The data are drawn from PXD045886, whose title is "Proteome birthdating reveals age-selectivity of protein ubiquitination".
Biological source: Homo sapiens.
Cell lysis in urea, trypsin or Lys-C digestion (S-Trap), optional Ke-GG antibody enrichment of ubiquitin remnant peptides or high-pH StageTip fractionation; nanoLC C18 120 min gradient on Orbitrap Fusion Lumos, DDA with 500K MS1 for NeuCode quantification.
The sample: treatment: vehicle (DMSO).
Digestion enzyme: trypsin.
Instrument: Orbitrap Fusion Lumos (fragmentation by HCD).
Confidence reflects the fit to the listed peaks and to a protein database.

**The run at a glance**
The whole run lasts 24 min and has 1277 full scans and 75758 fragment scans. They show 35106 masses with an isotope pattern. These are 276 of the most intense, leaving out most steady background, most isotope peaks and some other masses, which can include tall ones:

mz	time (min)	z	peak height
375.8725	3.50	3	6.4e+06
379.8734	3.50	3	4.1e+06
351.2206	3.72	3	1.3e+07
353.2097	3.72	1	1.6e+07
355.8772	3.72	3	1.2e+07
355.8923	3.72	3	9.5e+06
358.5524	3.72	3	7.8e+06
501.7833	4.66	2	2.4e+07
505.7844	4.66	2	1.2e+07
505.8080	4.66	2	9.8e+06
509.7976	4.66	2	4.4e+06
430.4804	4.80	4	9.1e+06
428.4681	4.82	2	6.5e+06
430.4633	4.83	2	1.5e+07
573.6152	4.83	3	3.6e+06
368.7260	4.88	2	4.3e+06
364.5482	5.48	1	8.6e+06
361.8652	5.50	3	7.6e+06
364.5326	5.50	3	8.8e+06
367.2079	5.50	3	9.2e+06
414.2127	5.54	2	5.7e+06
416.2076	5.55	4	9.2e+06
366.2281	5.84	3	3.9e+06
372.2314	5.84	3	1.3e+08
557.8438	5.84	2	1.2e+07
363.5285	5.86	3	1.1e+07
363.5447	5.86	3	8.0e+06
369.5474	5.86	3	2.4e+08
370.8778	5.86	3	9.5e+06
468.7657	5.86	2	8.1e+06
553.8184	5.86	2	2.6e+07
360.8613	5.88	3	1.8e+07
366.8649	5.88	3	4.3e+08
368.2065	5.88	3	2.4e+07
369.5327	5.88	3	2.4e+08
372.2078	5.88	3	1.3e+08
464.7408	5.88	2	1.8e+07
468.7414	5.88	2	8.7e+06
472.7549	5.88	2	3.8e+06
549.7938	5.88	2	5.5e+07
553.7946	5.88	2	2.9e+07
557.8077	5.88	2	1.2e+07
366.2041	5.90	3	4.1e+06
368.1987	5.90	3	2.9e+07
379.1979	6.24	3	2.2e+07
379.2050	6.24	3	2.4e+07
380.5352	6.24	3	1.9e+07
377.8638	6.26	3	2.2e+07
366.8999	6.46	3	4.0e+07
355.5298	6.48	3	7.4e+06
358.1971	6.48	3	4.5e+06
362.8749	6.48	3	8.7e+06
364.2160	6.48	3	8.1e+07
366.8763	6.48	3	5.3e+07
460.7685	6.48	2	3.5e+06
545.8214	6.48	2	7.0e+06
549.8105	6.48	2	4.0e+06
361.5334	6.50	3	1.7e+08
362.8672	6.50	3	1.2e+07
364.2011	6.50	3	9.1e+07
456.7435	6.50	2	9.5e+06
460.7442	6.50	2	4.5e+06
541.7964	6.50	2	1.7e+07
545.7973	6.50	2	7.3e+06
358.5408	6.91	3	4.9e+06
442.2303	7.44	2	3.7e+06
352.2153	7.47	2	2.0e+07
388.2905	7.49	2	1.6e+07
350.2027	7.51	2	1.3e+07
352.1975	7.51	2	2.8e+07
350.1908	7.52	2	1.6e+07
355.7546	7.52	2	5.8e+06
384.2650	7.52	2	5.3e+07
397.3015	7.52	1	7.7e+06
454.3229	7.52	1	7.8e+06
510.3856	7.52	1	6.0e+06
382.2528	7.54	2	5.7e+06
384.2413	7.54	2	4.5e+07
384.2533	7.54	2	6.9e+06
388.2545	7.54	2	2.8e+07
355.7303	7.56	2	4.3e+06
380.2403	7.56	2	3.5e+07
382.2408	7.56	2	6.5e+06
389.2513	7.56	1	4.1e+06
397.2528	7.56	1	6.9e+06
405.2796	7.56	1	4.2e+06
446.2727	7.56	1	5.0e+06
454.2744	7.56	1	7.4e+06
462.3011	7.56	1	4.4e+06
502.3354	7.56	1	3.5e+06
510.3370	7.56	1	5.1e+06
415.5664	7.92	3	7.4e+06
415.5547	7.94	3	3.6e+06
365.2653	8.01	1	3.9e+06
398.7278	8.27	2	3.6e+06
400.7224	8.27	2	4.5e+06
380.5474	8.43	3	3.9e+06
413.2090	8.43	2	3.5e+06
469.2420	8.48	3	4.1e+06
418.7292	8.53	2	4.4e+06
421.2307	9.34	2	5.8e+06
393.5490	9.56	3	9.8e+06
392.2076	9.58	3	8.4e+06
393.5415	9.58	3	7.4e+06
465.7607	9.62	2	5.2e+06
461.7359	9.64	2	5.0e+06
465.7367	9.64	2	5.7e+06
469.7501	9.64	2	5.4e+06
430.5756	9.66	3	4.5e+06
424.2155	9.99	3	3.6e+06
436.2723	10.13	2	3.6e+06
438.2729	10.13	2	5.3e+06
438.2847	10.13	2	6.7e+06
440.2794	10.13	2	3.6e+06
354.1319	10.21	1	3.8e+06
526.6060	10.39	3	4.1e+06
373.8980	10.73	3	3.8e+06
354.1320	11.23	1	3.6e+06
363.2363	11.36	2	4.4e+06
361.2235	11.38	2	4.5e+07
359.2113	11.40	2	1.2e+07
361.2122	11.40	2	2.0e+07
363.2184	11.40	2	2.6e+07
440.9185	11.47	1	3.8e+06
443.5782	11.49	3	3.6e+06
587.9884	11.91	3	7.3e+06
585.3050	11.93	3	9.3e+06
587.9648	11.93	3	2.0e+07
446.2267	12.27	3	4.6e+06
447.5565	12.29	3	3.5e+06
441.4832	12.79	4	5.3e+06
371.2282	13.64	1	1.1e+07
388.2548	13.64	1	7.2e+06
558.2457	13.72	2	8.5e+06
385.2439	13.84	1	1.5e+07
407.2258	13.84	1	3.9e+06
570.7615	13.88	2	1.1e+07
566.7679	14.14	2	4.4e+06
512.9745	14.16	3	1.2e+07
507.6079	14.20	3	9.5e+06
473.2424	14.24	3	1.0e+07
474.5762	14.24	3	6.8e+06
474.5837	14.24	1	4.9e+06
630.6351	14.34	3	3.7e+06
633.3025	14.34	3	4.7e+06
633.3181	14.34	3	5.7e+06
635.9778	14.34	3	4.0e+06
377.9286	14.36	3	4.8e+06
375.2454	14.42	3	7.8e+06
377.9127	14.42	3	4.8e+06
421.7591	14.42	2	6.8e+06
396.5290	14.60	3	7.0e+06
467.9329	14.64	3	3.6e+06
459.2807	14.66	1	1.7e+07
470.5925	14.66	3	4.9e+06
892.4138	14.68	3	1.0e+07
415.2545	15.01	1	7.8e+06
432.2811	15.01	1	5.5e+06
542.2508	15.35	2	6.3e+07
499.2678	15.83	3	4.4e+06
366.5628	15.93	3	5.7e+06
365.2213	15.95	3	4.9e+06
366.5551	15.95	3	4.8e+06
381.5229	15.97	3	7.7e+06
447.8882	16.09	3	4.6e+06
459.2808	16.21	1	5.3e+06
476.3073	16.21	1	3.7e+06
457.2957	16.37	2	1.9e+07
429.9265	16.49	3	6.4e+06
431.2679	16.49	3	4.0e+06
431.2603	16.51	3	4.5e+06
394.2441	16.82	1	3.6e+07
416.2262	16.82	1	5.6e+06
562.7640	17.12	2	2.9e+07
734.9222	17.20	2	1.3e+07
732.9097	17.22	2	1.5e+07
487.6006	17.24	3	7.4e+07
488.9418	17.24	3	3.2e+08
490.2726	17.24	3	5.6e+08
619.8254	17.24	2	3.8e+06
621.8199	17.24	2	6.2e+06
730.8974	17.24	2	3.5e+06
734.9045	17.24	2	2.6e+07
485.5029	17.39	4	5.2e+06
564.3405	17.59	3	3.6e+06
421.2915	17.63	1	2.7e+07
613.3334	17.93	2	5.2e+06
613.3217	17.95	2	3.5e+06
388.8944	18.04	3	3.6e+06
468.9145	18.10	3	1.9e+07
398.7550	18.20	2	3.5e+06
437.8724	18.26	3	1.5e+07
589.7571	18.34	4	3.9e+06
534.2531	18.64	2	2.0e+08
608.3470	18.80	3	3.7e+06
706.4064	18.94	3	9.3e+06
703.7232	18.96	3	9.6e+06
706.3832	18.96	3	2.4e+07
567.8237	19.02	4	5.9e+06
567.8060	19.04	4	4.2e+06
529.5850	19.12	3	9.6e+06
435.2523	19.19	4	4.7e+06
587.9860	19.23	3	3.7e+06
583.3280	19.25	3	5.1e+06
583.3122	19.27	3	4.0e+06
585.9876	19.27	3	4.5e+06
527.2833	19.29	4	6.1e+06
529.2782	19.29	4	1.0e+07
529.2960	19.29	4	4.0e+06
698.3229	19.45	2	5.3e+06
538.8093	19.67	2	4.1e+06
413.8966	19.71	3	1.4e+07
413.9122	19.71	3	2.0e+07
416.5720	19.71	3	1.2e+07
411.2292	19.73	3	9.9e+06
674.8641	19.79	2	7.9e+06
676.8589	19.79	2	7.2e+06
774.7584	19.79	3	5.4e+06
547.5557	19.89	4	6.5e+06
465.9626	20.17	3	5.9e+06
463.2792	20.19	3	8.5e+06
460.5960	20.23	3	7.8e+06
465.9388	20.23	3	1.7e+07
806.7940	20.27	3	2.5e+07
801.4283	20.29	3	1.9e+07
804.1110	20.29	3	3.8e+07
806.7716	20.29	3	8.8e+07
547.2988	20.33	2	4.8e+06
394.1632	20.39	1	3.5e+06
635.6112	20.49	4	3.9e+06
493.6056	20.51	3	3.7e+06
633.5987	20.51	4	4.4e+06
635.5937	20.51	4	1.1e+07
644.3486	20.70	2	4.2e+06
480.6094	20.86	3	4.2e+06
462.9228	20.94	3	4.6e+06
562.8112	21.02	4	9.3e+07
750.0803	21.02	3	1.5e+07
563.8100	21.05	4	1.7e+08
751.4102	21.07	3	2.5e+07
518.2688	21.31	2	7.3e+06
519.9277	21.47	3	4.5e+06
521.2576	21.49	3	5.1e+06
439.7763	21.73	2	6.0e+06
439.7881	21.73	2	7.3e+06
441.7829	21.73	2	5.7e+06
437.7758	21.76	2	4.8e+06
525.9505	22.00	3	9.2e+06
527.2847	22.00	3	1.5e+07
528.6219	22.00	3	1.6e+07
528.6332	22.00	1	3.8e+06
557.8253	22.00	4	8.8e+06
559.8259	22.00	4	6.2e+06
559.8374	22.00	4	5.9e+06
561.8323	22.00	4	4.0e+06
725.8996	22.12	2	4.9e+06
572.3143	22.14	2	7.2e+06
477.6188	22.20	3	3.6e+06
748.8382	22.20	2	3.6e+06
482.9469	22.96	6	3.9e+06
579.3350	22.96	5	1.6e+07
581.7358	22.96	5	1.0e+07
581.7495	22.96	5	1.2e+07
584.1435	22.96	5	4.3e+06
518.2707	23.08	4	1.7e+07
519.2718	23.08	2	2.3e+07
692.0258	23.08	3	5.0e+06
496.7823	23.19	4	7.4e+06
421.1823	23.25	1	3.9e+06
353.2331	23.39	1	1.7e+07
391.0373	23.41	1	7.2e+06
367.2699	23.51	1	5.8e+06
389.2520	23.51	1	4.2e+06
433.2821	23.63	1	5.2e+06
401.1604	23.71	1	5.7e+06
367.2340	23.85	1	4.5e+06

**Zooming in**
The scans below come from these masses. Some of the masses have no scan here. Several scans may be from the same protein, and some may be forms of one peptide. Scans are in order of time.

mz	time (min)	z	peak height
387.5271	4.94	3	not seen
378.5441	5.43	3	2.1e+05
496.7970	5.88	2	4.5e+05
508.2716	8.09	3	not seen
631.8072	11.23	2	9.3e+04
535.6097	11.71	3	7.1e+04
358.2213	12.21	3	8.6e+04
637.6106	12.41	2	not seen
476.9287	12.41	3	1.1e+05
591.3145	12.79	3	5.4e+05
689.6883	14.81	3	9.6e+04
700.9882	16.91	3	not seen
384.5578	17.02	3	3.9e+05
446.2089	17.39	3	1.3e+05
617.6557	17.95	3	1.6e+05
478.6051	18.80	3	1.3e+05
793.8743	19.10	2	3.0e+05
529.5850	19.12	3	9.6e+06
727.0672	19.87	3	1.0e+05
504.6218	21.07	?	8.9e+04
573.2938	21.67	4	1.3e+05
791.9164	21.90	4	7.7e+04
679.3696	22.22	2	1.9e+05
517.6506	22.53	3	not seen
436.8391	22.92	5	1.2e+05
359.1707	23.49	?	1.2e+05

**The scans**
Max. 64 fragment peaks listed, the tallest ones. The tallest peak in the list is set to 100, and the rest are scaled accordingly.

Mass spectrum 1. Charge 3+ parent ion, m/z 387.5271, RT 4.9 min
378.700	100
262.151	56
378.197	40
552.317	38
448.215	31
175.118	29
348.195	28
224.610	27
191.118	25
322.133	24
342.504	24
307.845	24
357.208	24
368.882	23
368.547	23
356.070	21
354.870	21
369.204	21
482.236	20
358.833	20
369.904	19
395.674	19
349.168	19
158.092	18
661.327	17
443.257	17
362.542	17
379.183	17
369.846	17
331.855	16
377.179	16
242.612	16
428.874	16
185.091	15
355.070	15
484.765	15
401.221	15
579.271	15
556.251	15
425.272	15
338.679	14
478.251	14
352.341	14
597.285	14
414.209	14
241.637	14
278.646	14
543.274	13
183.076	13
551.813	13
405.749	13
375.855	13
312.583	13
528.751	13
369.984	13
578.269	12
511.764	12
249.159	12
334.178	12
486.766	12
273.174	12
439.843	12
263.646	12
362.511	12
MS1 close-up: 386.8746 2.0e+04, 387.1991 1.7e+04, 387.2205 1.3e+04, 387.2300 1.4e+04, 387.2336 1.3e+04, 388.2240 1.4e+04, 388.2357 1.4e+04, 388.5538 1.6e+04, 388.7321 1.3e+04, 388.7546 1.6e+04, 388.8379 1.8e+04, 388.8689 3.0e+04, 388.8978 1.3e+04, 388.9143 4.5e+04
Matches:
#1 EAGK[+114.0429]GGVADSR | firm
Source protein: Choline transporter-like protein 1 (SLC44A1, Q8WWI5)
Labelled peaks: y(1)-NH3 (158.092), y(1) (175.118), b(2)-H2O (183.076), y(4)++ (224.610), y(2) (262.151), y(3) (377.179), y(4) (448.215), b(4)-H2O (482.236), y(7) (661.327)

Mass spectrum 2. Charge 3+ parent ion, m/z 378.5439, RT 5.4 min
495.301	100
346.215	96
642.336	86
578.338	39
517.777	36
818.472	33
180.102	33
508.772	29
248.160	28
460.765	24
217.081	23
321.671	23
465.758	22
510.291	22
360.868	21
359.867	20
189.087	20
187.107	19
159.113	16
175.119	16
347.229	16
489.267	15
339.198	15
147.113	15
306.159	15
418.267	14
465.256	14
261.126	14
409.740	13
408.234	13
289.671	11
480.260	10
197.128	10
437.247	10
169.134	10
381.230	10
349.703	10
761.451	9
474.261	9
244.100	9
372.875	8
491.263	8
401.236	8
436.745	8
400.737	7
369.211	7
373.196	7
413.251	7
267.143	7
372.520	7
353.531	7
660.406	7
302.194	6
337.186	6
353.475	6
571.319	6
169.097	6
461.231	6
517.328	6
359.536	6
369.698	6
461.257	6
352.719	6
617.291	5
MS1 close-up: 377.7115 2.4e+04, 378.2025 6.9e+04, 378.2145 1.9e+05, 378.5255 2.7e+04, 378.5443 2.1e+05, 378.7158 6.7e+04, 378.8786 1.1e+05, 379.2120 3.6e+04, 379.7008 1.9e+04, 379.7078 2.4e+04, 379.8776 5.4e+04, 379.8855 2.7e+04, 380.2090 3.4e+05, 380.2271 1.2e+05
Matches:
#1 VSEGTK[+114.0429]AVTK | firm
Source protein: Histone H2B type 1-D (H2BC5, P58876) (or a close relative)
Labelled peaks: y(1) (147.113), a(2) (159.113), b(2)-H2O (169.097), b(2) (187.107), y(2) (248.160), y(3) (347.229), y(6)++ (381.230), y(7)-H2O++ (400.737), y(4)-NH3 (401.236), y(7)++ (409.740), K[+114.0429]AV internal (413.251), y(4) (418.267), y(8)-H2O++ (465.256), y(8)++ (474.261), y(9)-H2O++ (508.772), y(9)++ (517.777), y(5) (660.406), y(6) (761.451), y(7) (818.472)

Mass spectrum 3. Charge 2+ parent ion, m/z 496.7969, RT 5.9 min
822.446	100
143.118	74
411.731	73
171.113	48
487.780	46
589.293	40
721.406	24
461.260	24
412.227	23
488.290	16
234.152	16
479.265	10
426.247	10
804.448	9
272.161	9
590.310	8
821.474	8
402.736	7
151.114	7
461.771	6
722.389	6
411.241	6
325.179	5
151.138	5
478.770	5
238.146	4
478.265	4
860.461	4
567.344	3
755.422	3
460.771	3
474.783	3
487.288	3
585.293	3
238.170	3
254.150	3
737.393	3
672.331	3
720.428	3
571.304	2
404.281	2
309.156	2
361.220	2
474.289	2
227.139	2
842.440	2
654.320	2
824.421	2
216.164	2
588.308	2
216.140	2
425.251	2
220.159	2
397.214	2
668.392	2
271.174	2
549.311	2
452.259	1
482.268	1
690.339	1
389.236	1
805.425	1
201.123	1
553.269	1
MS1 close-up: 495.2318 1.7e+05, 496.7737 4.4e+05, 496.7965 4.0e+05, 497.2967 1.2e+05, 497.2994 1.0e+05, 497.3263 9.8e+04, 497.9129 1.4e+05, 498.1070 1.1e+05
Matches:
#1 AVTK[+4.0251]YTSSK[+4.0251] | firm
Source protein: Histone H2B type 1-D (H2BC5, P58876) (or a close relative)
Labelled peaks: a(2) (143.118), y(1) (151.138), b(2) (171.113), y(2)-H2O (220.159), y(2) (238.170), b(3)-H2O (254.150), b(3) (272.161), y(6)++ (361.220), y(7)-H2O++ (402.736), b(4) (404.281), y(4) (426.247), b(5) (567.344), y(5)-H2O (571.304), b(6) (668.392), b(7) (755.422)

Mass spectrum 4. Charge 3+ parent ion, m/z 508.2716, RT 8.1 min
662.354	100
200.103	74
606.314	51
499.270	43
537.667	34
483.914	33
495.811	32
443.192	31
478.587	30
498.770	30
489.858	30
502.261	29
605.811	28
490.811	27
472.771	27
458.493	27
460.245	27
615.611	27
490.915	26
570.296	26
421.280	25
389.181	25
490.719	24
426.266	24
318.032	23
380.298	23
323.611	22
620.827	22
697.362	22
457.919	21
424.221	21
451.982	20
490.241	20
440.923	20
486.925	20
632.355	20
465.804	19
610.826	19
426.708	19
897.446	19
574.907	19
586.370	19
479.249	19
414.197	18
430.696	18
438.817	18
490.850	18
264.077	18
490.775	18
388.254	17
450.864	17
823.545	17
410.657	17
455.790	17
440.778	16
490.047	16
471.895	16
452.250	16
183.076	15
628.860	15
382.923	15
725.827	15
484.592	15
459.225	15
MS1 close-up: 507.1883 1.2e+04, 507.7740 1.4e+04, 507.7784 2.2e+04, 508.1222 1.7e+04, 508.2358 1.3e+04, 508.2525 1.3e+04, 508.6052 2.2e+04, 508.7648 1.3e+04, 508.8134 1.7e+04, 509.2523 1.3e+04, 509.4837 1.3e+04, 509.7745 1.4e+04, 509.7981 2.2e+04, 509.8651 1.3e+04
Matches:
#1 AQLAK[+114.0429]AEDGHAVAK | good
Source protein: Lamin-B2 (LMNB2, Q03252)
Labelled peaks: b(2)-NH3 (183.076), b(2) (200.103), y(4) (388.254), y(13)+++ (484.592), precursor-H2O+++ (502.261), y(10)++ (570.296), y(11)++ (605.811), y(12)++ (662.354), y(7) (697.362), y(9) (897.446)

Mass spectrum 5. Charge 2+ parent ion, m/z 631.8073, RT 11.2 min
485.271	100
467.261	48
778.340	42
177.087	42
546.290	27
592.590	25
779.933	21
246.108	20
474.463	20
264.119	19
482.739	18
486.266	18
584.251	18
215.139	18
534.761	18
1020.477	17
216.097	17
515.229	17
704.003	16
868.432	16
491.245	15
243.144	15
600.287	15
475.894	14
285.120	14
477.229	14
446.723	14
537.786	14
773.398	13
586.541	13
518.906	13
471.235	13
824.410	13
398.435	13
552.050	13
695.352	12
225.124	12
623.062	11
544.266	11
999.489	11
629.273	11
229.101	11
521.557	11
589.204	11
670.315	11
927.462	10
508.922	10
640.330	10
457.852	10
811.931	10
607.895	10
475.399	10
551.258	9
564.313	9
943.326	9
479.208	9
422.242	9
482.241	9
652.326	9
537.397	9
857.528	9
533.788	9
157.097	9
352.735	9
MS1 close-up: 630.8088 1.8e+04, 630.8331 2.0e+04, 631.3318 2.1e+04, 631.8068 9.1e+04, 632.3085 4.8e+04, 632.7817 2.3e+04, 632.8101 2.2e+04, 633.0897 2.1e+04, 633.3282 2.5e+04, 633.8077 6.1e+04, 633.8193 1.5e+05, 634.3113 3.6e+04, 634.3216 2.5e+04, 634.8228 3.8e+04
Matches:
#1 ELK[+114.0429]PMASGASSA | good
Source protein: Choline transporter-like protein 1 (SLC44A1, Q8WWI5)
Labelled peaks: y(2) (177.087), a(2) (215.139), ASG internal (216.097), b(2)-H2O (225.124), y(3)-H2O (246.108), y(3) (264.119), b(3)-H2O (467.261), K[+114.0429]PM internal (471.235), y(6) (479.208), b(3) (485.271), b(9)-H2O++ (491.245), PMASGA internal (515.229), b(10)-H2O++ (534.761), b(4)-H2O (564.313), b(5)-H2O (695.352), y(9) (778.340), b(9) (999.489), y(10) (1020.477)

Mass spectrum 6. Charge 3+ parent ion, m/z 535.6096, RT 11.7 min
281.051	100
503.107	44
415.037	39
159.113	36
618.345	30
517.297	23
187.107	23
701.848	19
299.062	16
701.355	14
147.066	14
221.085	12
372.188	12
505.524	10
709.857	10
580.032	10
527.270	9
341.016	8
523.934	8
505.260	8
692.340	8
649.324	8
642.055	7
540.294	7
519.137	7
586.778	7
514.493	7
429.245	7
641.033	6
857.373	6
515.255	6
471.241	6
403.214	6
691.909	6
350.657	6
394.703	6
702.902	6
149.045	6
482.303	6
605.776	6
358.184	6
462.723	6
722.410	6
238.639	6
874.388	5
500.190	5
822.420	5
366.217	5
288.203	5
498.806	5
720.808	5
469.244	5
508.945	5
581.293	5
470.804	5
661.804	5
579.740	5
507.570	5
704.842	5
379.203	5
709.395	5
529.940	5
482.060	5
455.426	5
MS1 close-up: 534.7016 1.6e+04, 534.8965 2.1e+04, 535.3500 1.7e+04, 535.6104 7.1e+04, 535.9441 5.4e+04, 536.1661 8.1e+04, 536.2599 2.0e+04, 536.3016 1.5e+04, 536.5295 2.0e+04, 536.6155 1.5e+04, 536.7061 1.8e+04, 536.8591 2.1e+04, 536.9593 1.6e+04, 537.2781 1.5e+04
Matches:
#1 SVK[+114.0429]EDSNLTLQEK | good
Source protein: Ras GTPase-activating-like protein IQGAP1 (IQGAP1, P46940)
Labelled peaks: a(2) (159.113), b(2) (187.107), y(6)++ (366.217), b(3) (429.245), y(4) (517.297), y(5) (618.345), y(11)++ (709.857), b(7) (874.388)

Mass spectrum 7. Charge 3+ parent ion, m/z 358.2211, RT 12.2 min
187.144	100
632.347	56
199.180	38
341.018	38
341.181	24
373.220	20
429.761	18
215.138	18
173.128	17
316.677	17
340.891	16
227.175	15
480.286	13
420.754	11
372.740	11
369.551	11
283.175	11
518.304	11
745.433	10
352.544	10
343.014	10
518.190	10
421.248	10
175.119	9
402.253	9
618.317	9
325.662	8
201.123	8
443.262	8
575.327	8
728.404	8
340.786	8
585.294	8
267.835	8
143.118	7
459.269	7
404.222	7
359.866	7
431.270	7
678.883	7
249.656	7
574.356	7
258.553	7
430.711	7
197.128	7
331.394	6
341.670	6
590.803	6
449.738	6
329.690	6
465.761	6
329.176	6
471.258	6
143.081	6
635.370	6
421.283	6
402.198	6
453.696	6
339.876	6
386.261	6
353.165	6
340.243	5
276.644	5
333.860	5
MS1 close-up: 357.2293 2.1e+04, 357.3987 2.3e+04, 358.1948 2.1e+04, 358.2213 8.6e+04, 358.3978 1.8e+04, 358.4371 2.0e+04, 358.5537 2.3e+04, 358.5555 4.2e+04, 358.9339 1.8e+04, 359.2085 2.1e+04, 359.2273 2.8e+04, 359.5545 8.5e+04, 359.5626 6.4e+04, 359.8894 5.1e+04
Matches:
#1 TILLNTK[+114.0429]R | good
Source protein: Ras GTPase-activating-like protein IQGAP1 (IQGAP1, P46940)
Labelled peaks: y(1) (175.119), a(2) (187.144), b(2)-H2O (197.128), b(2) (215.138), y(4)++ (316.677), precursor-NH3+++ (352.544), y(5)++ (373.220), y(6)-H2O++ (420.754), y(6)-NH3++ (421.248), y(6)++ (429.761), y(3) (518.304), y(4) (632.347), y(5)-NH3 (728.404), y(5) (745.433)

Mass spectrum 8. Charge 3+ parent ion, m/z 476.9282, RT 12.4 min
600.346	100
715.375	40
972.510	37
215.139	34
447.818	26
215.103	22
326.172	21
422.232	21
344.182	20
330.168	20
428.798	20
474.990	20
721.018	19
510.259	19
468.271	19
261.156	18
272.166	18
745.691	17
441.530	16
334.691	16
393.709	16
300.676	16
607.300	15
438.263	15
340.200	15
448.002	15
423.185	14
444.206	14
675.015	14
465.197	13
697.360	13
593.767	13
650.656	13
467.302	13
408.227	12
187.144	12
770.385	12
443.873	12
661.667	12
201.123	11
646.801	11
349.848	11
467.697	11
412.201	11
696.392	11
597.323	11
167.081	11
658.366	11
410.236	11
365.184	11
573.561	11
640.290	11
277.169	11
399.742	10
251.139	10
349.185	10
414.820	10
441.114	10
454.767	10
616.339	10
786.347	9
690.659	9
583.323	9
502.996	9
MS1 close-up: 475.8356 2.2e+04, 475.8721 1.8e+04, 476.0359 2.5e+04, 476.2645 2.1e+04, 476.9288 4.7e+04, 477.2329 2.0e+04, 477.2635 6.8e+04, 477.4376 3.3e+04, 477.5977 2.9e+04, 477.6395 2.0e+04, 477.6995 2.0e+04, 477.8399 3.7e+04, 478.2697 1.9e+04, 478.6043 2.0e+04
Matches:
#1 LTELGTVDPK[+114.0429]NK | firm
Source protein: Ras GTPase-activating-like protein IQGAP1 (IQGAP1, P46940)
Labelled peaks: a(2) (187.144), b(2) (215.139), y(2) (261.156), y(4)++ (300.676), b(3)-H2O (326.172), b(3) (344.182), y(5)-H2O++ (349.185), y(4)-NH3 (583.323), b(6)-H2O (597.323), y(4) (600.346), b(7)-H2O (696.392), y(5)-H2O (697.360), y(5) (715.375), y(8) (972.510)

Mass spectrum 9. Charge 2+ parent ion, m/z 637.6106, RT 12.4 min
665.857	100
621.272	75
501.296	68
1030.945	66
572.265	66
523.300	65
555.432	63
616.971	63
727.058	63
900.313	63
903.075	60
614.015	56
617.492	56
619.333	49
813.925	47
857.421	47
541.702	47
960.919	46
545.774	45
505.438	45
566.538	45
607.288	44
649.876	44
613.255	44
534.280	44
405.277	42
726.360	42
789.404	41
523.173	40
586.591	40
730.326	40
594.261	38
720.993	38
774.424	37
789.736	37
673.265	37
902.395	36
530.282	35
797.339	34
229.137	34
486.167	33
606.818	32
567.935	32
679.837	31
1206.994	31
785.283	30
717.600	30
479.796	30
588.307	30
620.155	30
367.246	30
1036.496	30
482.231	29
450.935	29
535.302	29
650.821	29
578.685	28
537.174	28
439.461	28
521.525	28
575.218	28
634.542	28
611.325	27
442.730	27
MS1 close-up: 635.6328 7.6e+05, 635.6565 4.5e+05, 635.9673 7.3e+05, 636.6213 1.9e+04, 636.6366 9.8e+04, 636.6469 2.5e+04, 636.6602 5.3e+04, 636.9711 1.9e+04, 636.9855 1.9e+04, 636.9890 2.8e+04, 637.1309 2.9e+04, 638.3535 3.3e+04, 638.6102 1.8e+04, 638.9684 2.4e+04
Matches: no peptide assigned

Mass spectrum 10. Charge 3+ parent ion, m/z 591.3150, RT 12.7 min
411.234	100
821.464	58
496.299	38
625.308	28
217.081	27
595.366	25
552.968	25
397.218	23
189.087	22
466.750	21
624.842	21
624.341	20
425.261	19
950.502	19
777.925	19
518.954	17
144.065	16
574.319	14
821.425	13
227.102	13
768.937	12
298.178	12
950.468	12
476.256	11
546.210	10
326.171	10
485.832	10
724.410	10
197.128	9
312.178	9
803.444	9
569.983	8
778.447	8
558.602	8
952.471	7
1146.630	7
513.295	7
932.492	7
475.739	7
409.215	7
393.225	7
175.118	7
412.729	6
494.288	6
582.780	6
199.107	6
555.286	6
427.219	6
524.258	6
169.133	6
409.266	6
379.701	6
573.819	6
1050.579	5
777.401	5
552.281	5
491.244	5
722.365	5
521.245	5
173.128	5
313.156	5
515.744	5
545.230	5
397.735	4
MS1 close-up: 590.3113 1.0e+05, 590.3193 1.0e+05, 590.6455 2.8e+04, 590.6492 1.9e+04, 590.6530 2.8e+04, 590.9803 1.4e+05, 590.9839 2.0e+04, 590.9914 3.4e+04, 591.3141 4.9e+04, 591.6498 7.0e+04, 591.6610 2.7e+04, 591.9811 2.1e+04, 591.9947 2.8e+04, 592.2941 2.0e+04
Matches: no reliable match

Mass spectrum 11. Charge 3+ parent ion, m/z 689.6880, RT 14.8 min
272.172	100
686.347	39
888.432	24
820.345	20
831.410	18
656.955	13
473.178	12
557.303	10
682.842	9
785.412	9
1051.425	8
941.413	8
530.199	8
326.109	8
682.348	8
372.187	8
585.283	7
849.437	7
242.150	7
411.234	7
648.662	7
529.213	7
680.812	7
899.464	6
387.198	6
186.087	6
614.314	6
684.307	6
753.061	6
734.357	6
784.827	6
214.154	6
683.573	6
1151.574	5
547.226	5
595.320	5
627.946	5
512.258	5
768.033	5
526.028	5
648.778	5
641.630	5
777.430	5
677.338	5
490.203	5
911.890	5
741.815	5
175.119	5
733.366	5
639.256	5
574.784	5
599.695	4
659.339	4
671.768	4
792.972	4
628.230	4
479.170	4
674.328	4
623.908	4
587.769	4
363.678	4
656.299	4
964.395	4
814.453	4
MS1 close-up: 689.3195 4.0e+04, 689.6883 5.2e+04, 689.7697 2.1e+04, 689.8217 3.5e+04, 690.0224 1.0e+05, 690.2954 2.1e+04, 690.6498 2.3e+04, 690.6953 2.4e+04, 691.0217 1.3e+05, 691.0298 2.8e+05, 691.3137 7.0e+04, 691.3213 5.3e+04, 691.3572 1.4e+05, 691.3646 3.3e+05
Matches:
#1 QLEK[+114.0429]ELQGQNVEAVDPR | firm
Source protein: Ankyrin repeat domain-containing protein 13A (ANKRD13A, Q8IZ07)
Labelled peaks: y(1) (175.119), a(2) (214.154), b(2) (242.150), y(2) (272.172), y(3) (387.198), b(8)-NH3++ (512.258), y(5) (557.303), b(4)-H2O (595.320), LEK[+114.0429]E internal (614.314), b(11)-H2O++ (682.348), b(11)-NH3++ (682.842), y(6) (686.347), y(7) (785.412), y(8) (899.464), b(9)-NH3 (1151.574)
Further peaks fit a co-eluting peptide: GGGGNFGPGPGSNFR (2+, m/z 689.32): b(6) (490.203), b(7) (547.226), y(6) (677.338), y(7) (734.357), y(8) (831.410), y(9) (888.432)

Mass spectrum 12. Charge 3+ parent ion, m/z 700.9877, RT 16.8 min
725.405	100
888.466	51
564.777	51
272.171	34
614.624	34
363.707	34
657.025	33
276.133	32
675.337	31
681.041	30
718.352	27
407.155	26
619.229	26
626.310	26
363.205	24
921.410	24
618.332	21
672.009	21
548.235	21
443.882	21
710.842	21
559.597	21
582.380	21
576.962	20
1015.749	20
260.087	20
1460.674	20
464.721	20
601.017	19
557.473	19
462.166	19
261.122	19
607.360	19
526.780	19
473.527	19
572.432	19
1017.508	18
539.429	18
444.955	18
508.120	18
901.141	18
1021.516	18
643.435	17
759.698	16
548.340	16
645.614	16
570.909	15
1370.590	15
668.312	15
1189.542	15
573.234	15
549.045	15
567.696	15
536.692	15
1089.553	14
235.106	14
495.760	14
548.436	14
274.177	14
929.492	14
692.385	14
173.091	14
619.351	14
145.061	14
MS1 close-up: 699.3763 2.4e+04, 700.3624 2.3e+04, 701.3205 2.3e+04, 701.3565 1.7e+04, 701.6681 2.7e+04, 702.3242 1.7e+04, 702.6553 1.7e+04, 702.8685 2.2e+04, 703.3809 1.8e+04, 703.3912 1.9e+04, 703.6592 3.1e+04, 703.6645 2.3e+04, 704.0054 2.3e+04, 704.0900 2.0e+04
Matches:
#1 SGDFQMSPYAEYPK[+114.0429]NPR | firm
Source protein: Protein HEG homolog 1 (HEG1, Q9ULI3)
Labelled peaks: b(2) (145.061), b(3) (260.087), y(2) (272.171), y(5)++ (363.205), b(4) (407.155), y(14)+++ (614.624), y(9)++ (626.310), y(11)++ (718.352), y(5) (725.405), y(6) (888.466), y(7) (1017.508)

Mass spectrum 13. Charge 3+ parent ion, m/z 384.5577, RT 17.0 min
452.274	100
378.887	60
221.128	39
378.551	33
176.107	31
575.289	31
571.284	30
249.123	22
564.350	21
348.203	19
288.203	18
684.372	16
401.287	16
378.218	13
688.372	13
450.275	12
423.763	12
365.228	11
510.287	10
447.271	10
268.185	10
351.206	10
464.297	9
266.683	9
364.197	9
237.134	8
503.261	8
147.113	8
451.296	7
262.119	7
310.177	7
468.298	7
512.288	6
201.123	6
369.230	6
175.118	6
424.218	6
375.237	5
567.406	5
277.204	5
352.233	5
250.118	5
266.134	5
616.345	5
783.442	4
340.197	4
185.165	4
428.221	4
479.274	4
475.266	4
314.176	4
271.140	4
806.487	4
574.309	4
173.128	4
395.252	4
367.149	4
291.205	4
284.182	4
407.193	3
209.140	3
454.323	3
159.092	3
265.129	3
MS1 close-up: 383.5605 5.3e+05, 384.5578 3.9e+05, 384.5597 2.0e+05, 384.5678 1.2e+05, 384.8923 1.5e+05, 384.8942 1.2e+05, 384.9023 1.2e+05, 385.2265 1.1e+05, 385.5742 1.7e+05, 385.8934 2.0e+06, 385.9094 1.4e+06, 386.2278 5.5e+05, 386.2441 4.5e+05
Matches:
#1 FTPK[+114.0429]YILR | firm
Source protein: Lamin-B2 (LMNB2, Q03252)
Labelled peaks: y(1) (175.118), a(2) (221.128), b(2) (249.123), y(2) (288.203), PK[+114.0429] internal (340.197), precursor-H2O+++ (378.551), y(3) (401.287), b(6)-NH3++ (424.218), y(6)++ (452.274), PK[+114.0429]Y internal (503.261), y(4) (564.350), b(4)-NH3 (571.284), PK[+114.0429]YI internal (616.345), y(5) (806.487)
Further peaks fit a co-eluting peptide: KVHVIFNYK (3+, m/z 383.23): y(1) (147.113), y(2) (310.177), b(3) (365.228), b(4) (464.297), y(5) (684.372), y(6) (783.442)

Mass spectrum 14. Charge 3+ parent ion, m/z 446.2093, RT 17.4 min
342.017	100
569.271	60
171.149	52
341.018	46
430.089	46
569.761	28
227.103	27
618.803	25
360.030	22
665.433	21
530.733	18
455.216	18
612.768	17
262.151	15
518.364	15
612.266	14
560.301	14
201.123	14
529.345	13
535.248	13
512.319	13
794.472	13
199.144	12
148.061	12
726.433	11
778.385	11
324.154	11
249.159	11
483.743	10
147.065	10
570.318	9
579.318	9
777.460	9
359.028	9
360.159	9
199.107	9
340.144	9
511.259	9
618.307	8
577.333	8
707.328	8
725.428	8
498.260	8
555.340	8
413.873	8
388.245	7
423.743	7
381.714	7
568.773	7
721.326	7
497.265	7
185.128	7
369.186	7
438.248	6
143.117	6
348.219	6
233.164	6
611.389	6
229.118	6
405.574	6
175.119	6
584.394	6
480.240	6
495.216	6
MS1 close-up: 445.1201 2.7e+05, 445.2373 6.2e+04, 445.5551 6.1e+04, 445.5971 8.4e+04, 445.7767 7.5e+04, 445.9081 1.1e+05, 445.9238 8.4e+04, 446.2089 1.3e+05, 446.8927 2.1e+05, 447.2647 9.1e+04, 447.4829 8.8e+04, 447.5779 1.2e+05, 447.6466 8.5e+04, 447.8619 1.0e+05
Matches:
#1 IYAMHWGTDSR | good
Source protein: Guanine nucleotide-binding protein G(I)/G(S)/G(T) subunit beta-2 (GNB2, P62879) (or a close relative)
Labelled peaks: y(1) (175.119), a(2) (249.159), y(2) (262.151), y(8)++ (495.216), y(9)++ (530.733), y(5) (535.248), y(10)++ (612.266), y(10)++ iso1 (612.768), y(6) (721.326)

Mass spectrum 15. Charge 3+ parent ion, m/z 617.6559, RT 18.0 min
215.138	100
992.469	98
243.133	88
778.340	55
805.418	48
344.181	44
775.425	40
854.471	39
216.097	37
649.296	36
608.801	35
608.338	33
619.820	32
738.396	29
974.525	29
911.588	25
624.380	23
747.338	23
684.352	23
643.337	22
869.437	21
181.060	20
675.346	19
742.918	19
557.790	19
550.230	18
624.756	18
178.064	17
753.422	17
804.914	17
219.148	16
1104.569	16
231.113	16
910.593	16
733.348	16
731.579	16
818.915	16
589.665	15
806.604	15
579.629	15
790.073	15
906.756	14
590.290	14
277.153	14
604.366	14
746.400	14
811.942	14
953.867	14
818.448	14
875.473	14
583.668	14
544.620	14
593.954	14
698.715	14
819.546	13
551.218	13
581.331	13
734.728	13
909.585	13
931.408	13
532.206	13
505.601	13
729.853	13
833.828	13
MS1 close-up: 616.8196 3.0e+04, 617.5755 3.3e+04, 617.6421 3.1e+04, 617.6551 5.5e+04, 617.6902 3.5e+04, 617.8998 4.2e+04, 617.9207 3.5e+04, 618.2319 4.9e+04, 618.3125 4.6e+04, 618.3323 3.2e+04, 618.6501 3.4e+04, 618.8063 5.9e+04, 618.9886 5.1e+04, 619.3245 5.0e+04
Matches:
#1 LELEQTYQAKLDSAK[+114.0429] | good
Source protein: Lamin-B2 (LMNB2, Q03252)
Labelled peaks: a(2) (215.138), b(2) (243.133), y(10)++ (619.820), y(6) (775.425), y(13)++ (804.914), y(14)++ (869.437), y(8) (974.525)

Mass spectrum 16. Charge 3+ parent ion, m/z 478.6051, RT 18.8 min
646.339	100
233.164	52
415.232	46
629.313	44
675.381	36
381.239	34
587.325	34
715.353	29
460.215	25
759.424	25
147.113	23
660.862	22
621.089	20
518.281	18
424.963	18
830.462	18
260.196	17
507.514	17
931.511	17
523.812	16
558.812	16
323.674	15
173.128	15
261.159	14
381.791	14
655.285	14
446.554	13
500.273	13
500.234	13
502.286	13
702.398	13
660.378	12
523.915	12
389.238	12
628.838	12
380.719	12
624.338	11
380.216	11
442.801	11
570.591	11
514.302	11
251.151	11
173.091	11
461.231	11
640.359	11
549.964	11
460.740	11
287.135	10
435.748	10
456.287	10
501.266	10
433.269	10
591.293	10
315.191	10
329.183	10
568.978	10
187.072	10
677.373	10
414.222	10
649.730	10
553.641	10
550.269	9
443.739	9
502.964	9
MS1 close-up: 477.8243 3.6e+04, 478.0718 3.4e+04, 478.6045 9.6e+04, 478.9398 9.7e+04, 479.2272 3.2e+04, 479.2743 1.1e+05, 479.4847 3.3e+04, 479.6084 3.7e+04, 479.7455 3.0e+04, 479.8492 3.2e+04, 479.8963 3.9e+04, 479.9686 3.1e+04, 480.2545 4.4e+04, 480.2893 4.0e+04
Matches:
#1 LFK[+114.0429]TALQEEIK | firm
Source protein: Ras GTPase-activating-like protein IQGAP1 (IQGAP1, P46940) (or a close relative)
Labelled peaks: y(1) (147.113), TA internal (173.091), a(2) (233.164), y(2) (260.196), b(2) (261.159), y(5)++ (323.674), y(6)++ (380.216), y(3) (389.238), K[+114.0429]TA internal (415.232), LQEE internal (500.234), y(4)-H2O (500.273), y(4) (518.281), y(9)++ (587.325), y(5)-NH3 (629.313), y(5) (646.339), y(10)++ (660.862), b(5) (675.381), y(6) (759.424), y(7) (830.462), y(8) (931.511)

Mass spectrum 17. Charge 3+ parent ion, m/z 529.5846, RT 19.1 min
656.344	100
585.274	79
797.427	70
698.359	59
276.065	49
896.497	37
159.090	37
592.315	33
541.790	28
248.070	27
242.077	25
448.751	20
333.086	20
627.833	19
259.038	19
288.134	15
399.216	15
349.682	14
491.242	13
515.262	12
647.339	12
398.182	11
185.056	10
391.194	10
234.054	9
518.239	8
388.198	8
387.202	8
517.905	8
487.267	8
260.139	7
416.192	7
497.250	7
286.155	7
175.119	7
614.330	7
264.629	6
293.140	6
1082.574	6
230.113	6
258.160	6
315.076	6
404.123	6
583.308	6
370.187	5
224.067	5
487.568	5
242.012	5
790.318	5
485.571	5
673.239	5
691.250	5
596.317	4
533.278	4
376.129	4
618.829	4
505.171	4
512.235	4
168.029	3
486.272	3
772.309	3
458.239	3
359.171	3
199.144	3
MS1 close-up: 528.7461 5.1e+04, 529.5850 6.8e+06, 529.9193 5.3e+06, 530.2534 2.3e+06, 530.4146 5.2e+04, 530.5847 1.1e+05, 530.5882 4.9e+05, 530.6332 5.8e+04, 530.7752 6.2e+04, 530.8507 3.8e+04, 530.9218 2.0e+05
Matches:
#1 DC[+57.0215]GATWVVLGHSER | firm
Source protein: Triosephosphate isomerase (TPI1, P60174)
Labelled peaks: imm W (159.090), y(1) (175.119), VV internal (199.144), GAT internal (230.113), a(2) (248.070), WV-CO internal (258.160), TW-CO internal (260.139), y(4)++ (264.629), b(2) (276.065), WV internal (286.155), TW internal (288.134), y(5)++ (293.140), b(3)-H2O (315.076), b(3) (333.086), y(6)++ (349.682), ATW internal (359.171), a(4) (376.129), TWV internal (387.202), y(3) (391.194), y(7)++ (399.216), b(4) (404.123), GATW internal (416.192), y(8)++ (448.751), ATWV internal (458.239), TWVV internal (486.272), y(13)+++ (491.242), b(5) (505.171), y(9)-NH3++ (533.278), y(9)++ (541.790), y(10)-H2O++ (583.308), y(5) (585.274), y(10)++ (592.315), y(11)-H2O++ (618.829), y(11)++ (627.833), y(12)-H2O++ (647.339), y(12)++ (656.344), b(6)-H2O (673.239), b(6) (691.250), y(6) (698.359), b(7)-H2O (772.309), b(7) (790.318), y(7) (797.427), y(8) (896.497), y(9) (1082.574)

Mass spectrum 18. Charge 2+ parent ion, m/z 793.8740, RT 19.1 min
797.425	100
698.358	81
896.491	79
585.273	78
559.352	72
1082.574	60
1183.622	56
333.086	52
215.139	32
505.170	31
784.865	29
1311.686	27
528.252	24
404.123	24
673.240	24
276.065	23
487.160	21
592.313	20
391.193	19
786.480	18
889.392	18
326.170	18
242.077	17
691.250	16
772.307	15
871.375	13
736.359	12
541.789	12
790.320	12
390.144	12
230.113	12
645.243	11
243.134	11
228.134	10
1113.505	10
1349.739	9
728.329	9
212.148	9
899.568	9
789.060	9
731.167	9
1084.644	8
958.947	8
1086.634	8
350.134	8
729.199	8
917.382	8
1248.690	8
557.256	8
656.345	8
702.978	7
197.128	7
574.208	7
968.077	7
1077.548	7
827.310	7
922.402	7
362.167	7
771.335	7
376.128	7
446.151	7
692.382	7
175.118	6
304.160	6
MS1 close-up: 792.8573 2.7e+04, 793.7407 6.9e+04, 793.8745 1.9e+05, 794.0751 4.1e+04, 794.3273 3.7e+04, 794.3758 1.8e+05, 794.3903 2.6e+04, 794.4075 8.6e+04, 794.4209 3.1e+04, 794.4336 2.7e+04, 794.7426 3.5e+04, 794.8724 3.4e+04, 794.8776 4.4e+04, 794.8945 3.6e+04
The same neutral mass as scan 17, at another charge and at about the same time. The peaks in common include scan 17's y(5), y(6), y(7), y(8), y(9), y(9)++, y(10)++ and y(12)++.
Matches:
#1 DC[+57.0215]GATWVVLGHSER | firm
Source protein: Triosephosphate isomerase (TPI1, P60174)
Labelled peaks: y(1) (175.118), GAT internal (230.113), b(2) (276.065), y(2) (304.160), b(3) (333.086), a(4) (376.128), C[+57.0215]GAT internal (390.144), y(3) (391.193), b(4) (404.123), b(5)-H2O (487.160), b(5) (505.170), y(4) (528.252), y(9)++ (541.789), y(5) (585.273), y(10)++ (592.313), y(12)++ (656.345), b(6)-H2O (673.240), b(6) (691.250), y(6) (698.358), y(13)++ (736.359), b(7)-H2O (772.307), precursor-H2O++ (784.865), b(7) (790.320), y(7) (797.425), b(8)-H2O (871.375), b(8) (889.392), y(8) (896.491), y(9) (1082.574), y(10) (1183.622), y(12) (1311.686)

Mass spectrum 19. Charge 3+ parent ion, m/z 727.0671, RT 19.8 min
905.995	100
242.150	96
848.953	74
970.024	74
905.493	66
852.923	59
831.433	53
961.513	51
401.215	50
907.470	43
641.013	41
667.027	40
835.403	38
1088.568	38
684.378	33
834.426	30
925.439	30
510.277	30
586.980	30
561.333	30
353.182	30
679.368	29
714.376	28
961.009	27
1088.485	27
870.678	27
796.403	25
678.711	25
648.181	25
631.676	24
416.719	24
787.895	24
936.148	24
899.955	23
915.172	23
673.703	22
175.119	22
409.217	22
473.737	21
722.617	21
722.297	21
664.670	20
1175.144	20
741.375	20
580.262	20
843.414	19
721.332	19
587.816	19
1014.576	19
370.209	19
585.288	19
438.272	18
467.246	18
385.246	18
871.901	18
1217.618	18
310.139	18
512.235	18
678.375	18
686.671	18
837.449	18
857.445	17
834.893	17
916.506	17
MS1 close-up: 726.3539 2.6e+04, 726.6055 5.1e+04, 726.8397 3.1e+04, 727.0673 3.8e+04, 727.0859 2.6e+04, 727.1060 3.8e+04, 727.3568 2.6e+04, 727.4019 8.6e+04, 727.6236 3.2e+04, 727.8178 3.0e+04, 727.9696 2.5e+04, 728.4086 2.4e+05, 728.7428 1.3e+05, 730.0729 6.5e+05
Matches:
#1 GAIQLGITHTVGSLSTK[+114.0429]PER | good
Source protein: Phosphatidylinositol 4-phosphate 5-kinase type-1 alpha (PIP5K1A, Q99755)
Labelled peaks: y(1) (175.119), b(3) (242.150), b(4)-NH3 (353.182), b(4) (370.209), LGIT internal (385.246), y(3) (401.215), GITH internal (409.217), y(18)+++ (684.378), y(6) (831.433), y(15)++ (848.953), y(16)++ (905.493), y(16)++ iso1 (905.995), y(17)-NH3++ (961.009), y(17)-NH3++ iso1 (961.513), y(9) (1088.568)

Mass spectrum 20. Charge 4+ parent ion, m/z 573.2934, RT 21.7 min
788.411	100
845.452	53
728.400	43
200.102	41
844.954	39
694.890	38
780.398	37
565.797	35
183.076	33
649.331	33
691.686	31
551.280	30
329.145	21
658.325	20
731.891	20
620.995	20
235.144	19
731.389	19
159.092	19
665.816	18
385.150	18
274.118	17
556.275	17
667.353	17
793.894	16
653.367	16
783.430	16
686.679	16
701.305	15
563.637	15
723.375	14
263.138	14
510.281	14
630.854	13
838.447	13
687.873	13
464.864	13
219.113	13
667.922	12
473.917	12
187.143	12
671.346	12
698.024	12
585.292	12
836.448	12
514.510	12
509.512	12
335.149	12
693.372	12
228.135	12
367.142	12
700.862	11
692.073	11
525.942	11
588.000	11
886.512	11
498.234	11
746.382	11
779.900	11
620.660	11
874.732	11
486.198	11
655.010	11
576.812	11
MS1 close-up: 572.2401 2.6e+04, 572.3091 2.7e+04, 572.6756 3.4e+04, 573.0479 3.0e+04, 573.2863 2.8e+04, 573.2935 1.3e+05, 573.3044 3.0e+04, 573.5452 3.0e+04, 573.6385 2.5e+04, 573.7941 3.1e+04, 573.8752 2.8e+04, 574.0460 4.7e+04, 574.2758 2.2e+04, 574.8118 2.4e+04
Matches:
#1 AQESWLNSNLQHVVVIHC[+57.0215]R | firm
Source protein: Tensin-3 (TNS3, Q68CZ2)
Labelled peaks: imm W (159.092), b(2)-NH3 (183.076), b(2) (200.102), b(3) (329.145), y(2) (335.149), y(8)++ (510.281), y(13)+++ (525.942), y(14)+++ (563.637), y(9)-NH3++ (565.797), y(4) (585.292), y(10)++ (630.854), y(11)++ (687.873), y(12)++ (731.389), y(12)++ iso1 (731.891), y(13)-NH3++ (779.900), y(6) (783.430), y(13)++ (788.411), y(14)++ (844.954), y(14)++ iso1 (845.452)

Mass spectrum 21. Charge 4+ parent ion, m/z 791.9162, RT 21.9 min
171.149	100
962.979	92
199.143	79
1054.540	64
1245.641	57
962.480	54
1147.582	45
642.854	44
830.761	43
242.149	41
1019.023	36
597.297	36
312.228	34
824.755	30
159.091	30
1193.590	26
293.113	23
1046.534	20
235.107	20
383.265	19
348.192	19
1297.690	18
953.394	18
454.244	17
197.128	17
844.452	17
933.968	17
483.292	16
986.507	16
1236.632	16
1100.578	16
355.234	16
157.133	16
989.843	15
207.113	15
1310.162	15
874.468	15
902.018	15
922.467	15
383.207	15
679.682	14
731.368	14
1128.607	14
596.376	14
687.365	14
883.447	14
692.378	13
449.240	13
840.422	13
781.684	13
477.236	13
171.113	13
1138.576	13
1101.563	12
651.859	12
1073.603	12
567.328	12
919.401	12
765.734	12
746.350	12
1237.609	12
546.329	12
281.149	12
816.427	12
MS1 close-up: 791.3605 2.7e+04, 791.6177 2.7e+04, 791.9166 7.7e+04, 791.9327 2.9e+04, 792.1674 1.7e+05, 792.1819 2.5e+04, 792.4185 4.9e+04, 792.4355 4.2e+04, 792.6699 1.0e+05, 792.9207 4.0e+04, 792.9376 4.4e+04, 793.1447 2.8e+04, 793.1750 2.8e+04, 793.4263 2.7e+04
Matches:
#1 VVLAYEPVWAIGTGK[+114.0429]TATPQQAQEVHEK | firm
Source protein: Triosephosphate isomerase (TPI1, P60174)
Labelled peaks: imm W (159.091), IG internal (171.113), a(2) (171.149), PV internal (197.128), b(2) (199.143), y(3)++ (207.113), AY internal (235.107), AIG internal (242.149), YE internal (293.113), b(3) (312.228), LAY internal (348.192), PVW internal (383.207), b(4) (383.265), PVWA internal (454.244), LAYE internal (477.236), b(5) (546.329), PVWAI internal (567.328), y(10)++ (597.297), y(18)+++ (679.682), y(22)+++ (830.761), y(7) (840.422), y(15)++ (883.447), y(16)++ (933.968), y(17)++ (962.480), y(17)++ iso1 (962.979), y(18)++ (1019.023), y(19)++ (1054.540), b(10) (1128.607), y(20)-H2O++ (1138.576), y(20)++ (1147.582), y(10) (1193.590), y(22)-H2O++ (1236.632), y(22)++ (1245.641), y(23)++ (1310.162)

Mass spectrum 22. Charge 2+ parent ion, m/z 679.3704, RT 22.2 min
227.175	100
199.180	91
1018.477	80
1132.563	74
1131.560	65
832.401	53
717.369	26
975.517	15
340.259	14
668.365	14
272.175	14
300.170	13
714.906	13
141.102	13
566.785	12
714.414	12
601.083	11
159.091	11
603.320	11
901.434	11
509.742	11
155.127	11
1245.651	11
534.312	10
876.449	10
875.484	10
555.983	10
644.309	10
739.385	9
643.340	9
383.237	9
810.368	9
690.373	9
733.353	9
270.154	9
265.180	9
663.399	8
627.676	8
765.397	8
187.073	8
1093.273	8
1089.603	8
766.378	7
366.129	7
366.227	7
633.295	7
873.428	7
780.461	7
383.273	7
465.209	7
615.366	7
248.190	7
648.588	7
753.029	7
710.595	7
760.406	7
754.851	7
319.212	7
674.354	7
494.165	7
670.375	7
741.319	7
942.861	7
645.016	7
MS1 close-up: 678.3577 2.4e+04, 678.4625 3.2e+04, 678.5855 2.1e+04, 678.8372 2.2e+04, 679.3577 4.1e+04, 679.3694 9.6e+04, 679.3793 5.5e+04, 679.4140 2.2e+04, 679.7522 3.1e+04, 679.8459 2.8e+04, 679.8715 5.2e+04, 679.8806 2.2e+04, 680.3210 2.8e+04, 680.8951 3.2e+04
Matches:
#1 LIIWDSYTTNK[+4.0251] | firm
Source protein: Guanine nucleotide-binding protein G(I)/G(S)/G(T) subunit beta-2 (GNB2, P62879) (or a close relative)
Labelled peaks: imm W (159.091), a(2) (199.180), b(2) (227.175), y(2) (265.180), IW-CO internal (272.175), IW internal (300.170), b(3) (340.259), DSY internal (366.129), y(3) (366.227), y(8)++ (509.742), y(6) (717.369), y(7) (832.401), y(8) (1018.477), y(9) (1131.560), y(9) iso1 (1132.563)

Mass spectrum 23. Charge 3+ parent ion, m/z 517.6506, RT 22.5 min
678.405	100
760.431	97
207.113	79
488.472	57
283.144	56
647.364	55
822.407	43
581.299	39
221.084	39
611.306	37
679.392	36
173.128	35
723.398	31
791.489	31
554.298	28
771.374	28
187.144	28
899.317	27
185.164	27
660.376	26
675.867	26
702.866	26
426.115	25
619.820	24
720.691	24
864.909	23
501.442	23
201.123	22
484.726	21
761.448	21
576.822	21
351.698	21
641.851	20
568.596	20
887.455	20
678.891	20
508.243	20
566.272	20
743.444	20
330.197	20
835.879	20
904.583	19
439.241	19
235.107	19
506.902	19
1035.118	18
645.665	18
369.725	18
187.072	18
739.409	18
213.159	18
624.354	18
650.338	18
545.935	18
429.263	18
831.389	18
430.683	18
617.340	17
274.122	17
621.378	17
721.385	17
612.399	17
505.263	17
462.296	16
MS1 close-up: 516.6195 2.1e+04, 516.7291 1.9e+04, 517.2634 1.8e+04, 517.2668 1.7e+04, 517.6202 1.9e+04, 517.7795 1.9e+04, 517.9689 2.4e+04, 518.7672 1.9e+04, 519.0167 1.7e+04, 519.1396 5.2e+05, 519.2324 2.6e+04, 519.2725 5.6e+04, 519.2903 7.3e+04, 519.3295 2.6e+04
Matches:
#1 K[+4.0251]QSLGELIGTLNAAK[+4.0251] | tentative
Source protein: Triosephosphate isomerase (TPI1, P60174), if the peptide is right
Labelled peaks: b(6) (647.364), y(7) (678.405), y(8) (791.489)

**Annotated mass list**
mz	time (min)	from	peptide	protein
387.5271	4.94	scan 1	EAGK[+114.0429]GGVADSR	SLC44A1
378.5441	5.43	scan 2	VSEGTK[+114.0429]AVTK	H2BC5 (or a close relative)
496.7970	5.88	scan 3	AVTK[+4.0251]YTSSK[+4.0251]	H2BC5 (or a close relative)
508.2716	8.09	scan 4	AQLAK[+114.0429]AEDGHAVAK	LMNB2
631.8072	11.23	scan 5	ELK[+114.0429]PMASGASSA	SLC44A1
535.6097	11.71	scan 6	SVK[+114.0429]EDSNLTLQEK	IQGAP1
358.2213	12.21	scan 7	TILLNTK[+114.0429]R	IQGAP1
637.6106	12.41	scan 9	unknown	-
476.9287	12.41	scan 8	LTELGTVDPK[+114.0429]NK	IQGAP1
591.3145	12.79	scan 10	unknown	-
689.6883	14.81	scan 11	QLEK[+114.0429]ELQGQNVEAVDPR	ANKRD13A
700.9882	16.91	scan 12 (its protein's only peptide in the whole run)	SGDFQMSPYAEYPK[+114.0429]NPR	HEG1 (rests on one peptide)
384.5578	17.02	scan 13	FTPK[+114.0429]YILR	LMNB2
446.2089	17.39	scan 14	IYAMHWGTDSR	GNB2 (or a close relative)
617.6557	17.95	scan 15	LELEQTYQAKLDSAK[+114.0429]	LMNB2
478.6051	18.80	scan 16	LFK[+114.0429]TALQEEIK	IQGAP1 (or a close relative)
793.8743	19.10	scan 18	DC[+57.0215]GATWVVLGHSER	TPI1
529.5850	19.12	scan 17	DC[+57.0215]GATWVVLGHSER	TPI1
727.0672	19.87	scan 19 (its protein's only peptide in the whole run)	GAIQLGITHTVGSLSTK[+114.0429]PER	PIP5K1A (rests on one peptide)
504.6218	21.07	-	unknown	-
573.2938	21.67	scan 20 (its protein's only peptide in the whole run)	AQESWLNSNLQHVVVIHC[+57.0215]R	TNS3 (rests on one peptide)
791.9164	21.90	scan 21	VVLAYEPVWAIGTGK[+114.0429]TATPQQAQEVHEK	TPI1
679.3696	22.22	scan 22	LIIWDSYTTNK[+4.0251]	GNB2 (or a close relative)
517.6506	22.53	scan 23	K[+4.0251]QSLGELIGTLNAAK[+4.0251] (uncertain)	TPI1, if the peptide is right
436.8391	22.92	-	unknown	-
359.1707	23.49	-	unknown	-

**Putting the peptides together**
- Scans 1 and 5: 2 peptides of Choline transporter-like protein 1 (SLC44A1, Q8WWI5). These scans cover residues 635-657 of its 657 residues.
- Scans 2 and 3: 2 peptides of Histone H2B type 1-D (H2BC5, P58876). These scans cover residues 112-126 of its 126 residues. Each could also come from a close relative.
- Scans 4, 13 and 15: 3 peptides of Lamin-B2 (LMNB2, Q03252). These scans cover residues 182-195, 276-290 and 517-524 of its 620 residues.
- Scans 6, 7, 8 and 16: 4 peptides of Ras GTPase-activating-like protein IQGAP1 (IQGAP1, P46940). These scans cover residues 1025-1035, 1383-1390, 1443-1455 and 1466-1477 of its 1657 residues. 1 of the peptides could also come from a close relative.
- Scans 14 and 22: 2 peptides of Guanine nucleotide-binding protein G(I)/G(S)/G(T) subunit beta-2 (GNB2, P62879). These scans cover residues 58-68 and 79-89 of its 340 residues. Each could also come from a close relative.
- Scans 17, 18 and 21: 2 peptides of Triosephosphate isomerase (TPI1, P60174). These scans cover residues 86-99 and 161-188 of its 249 residues. Scan 23 may belong here too.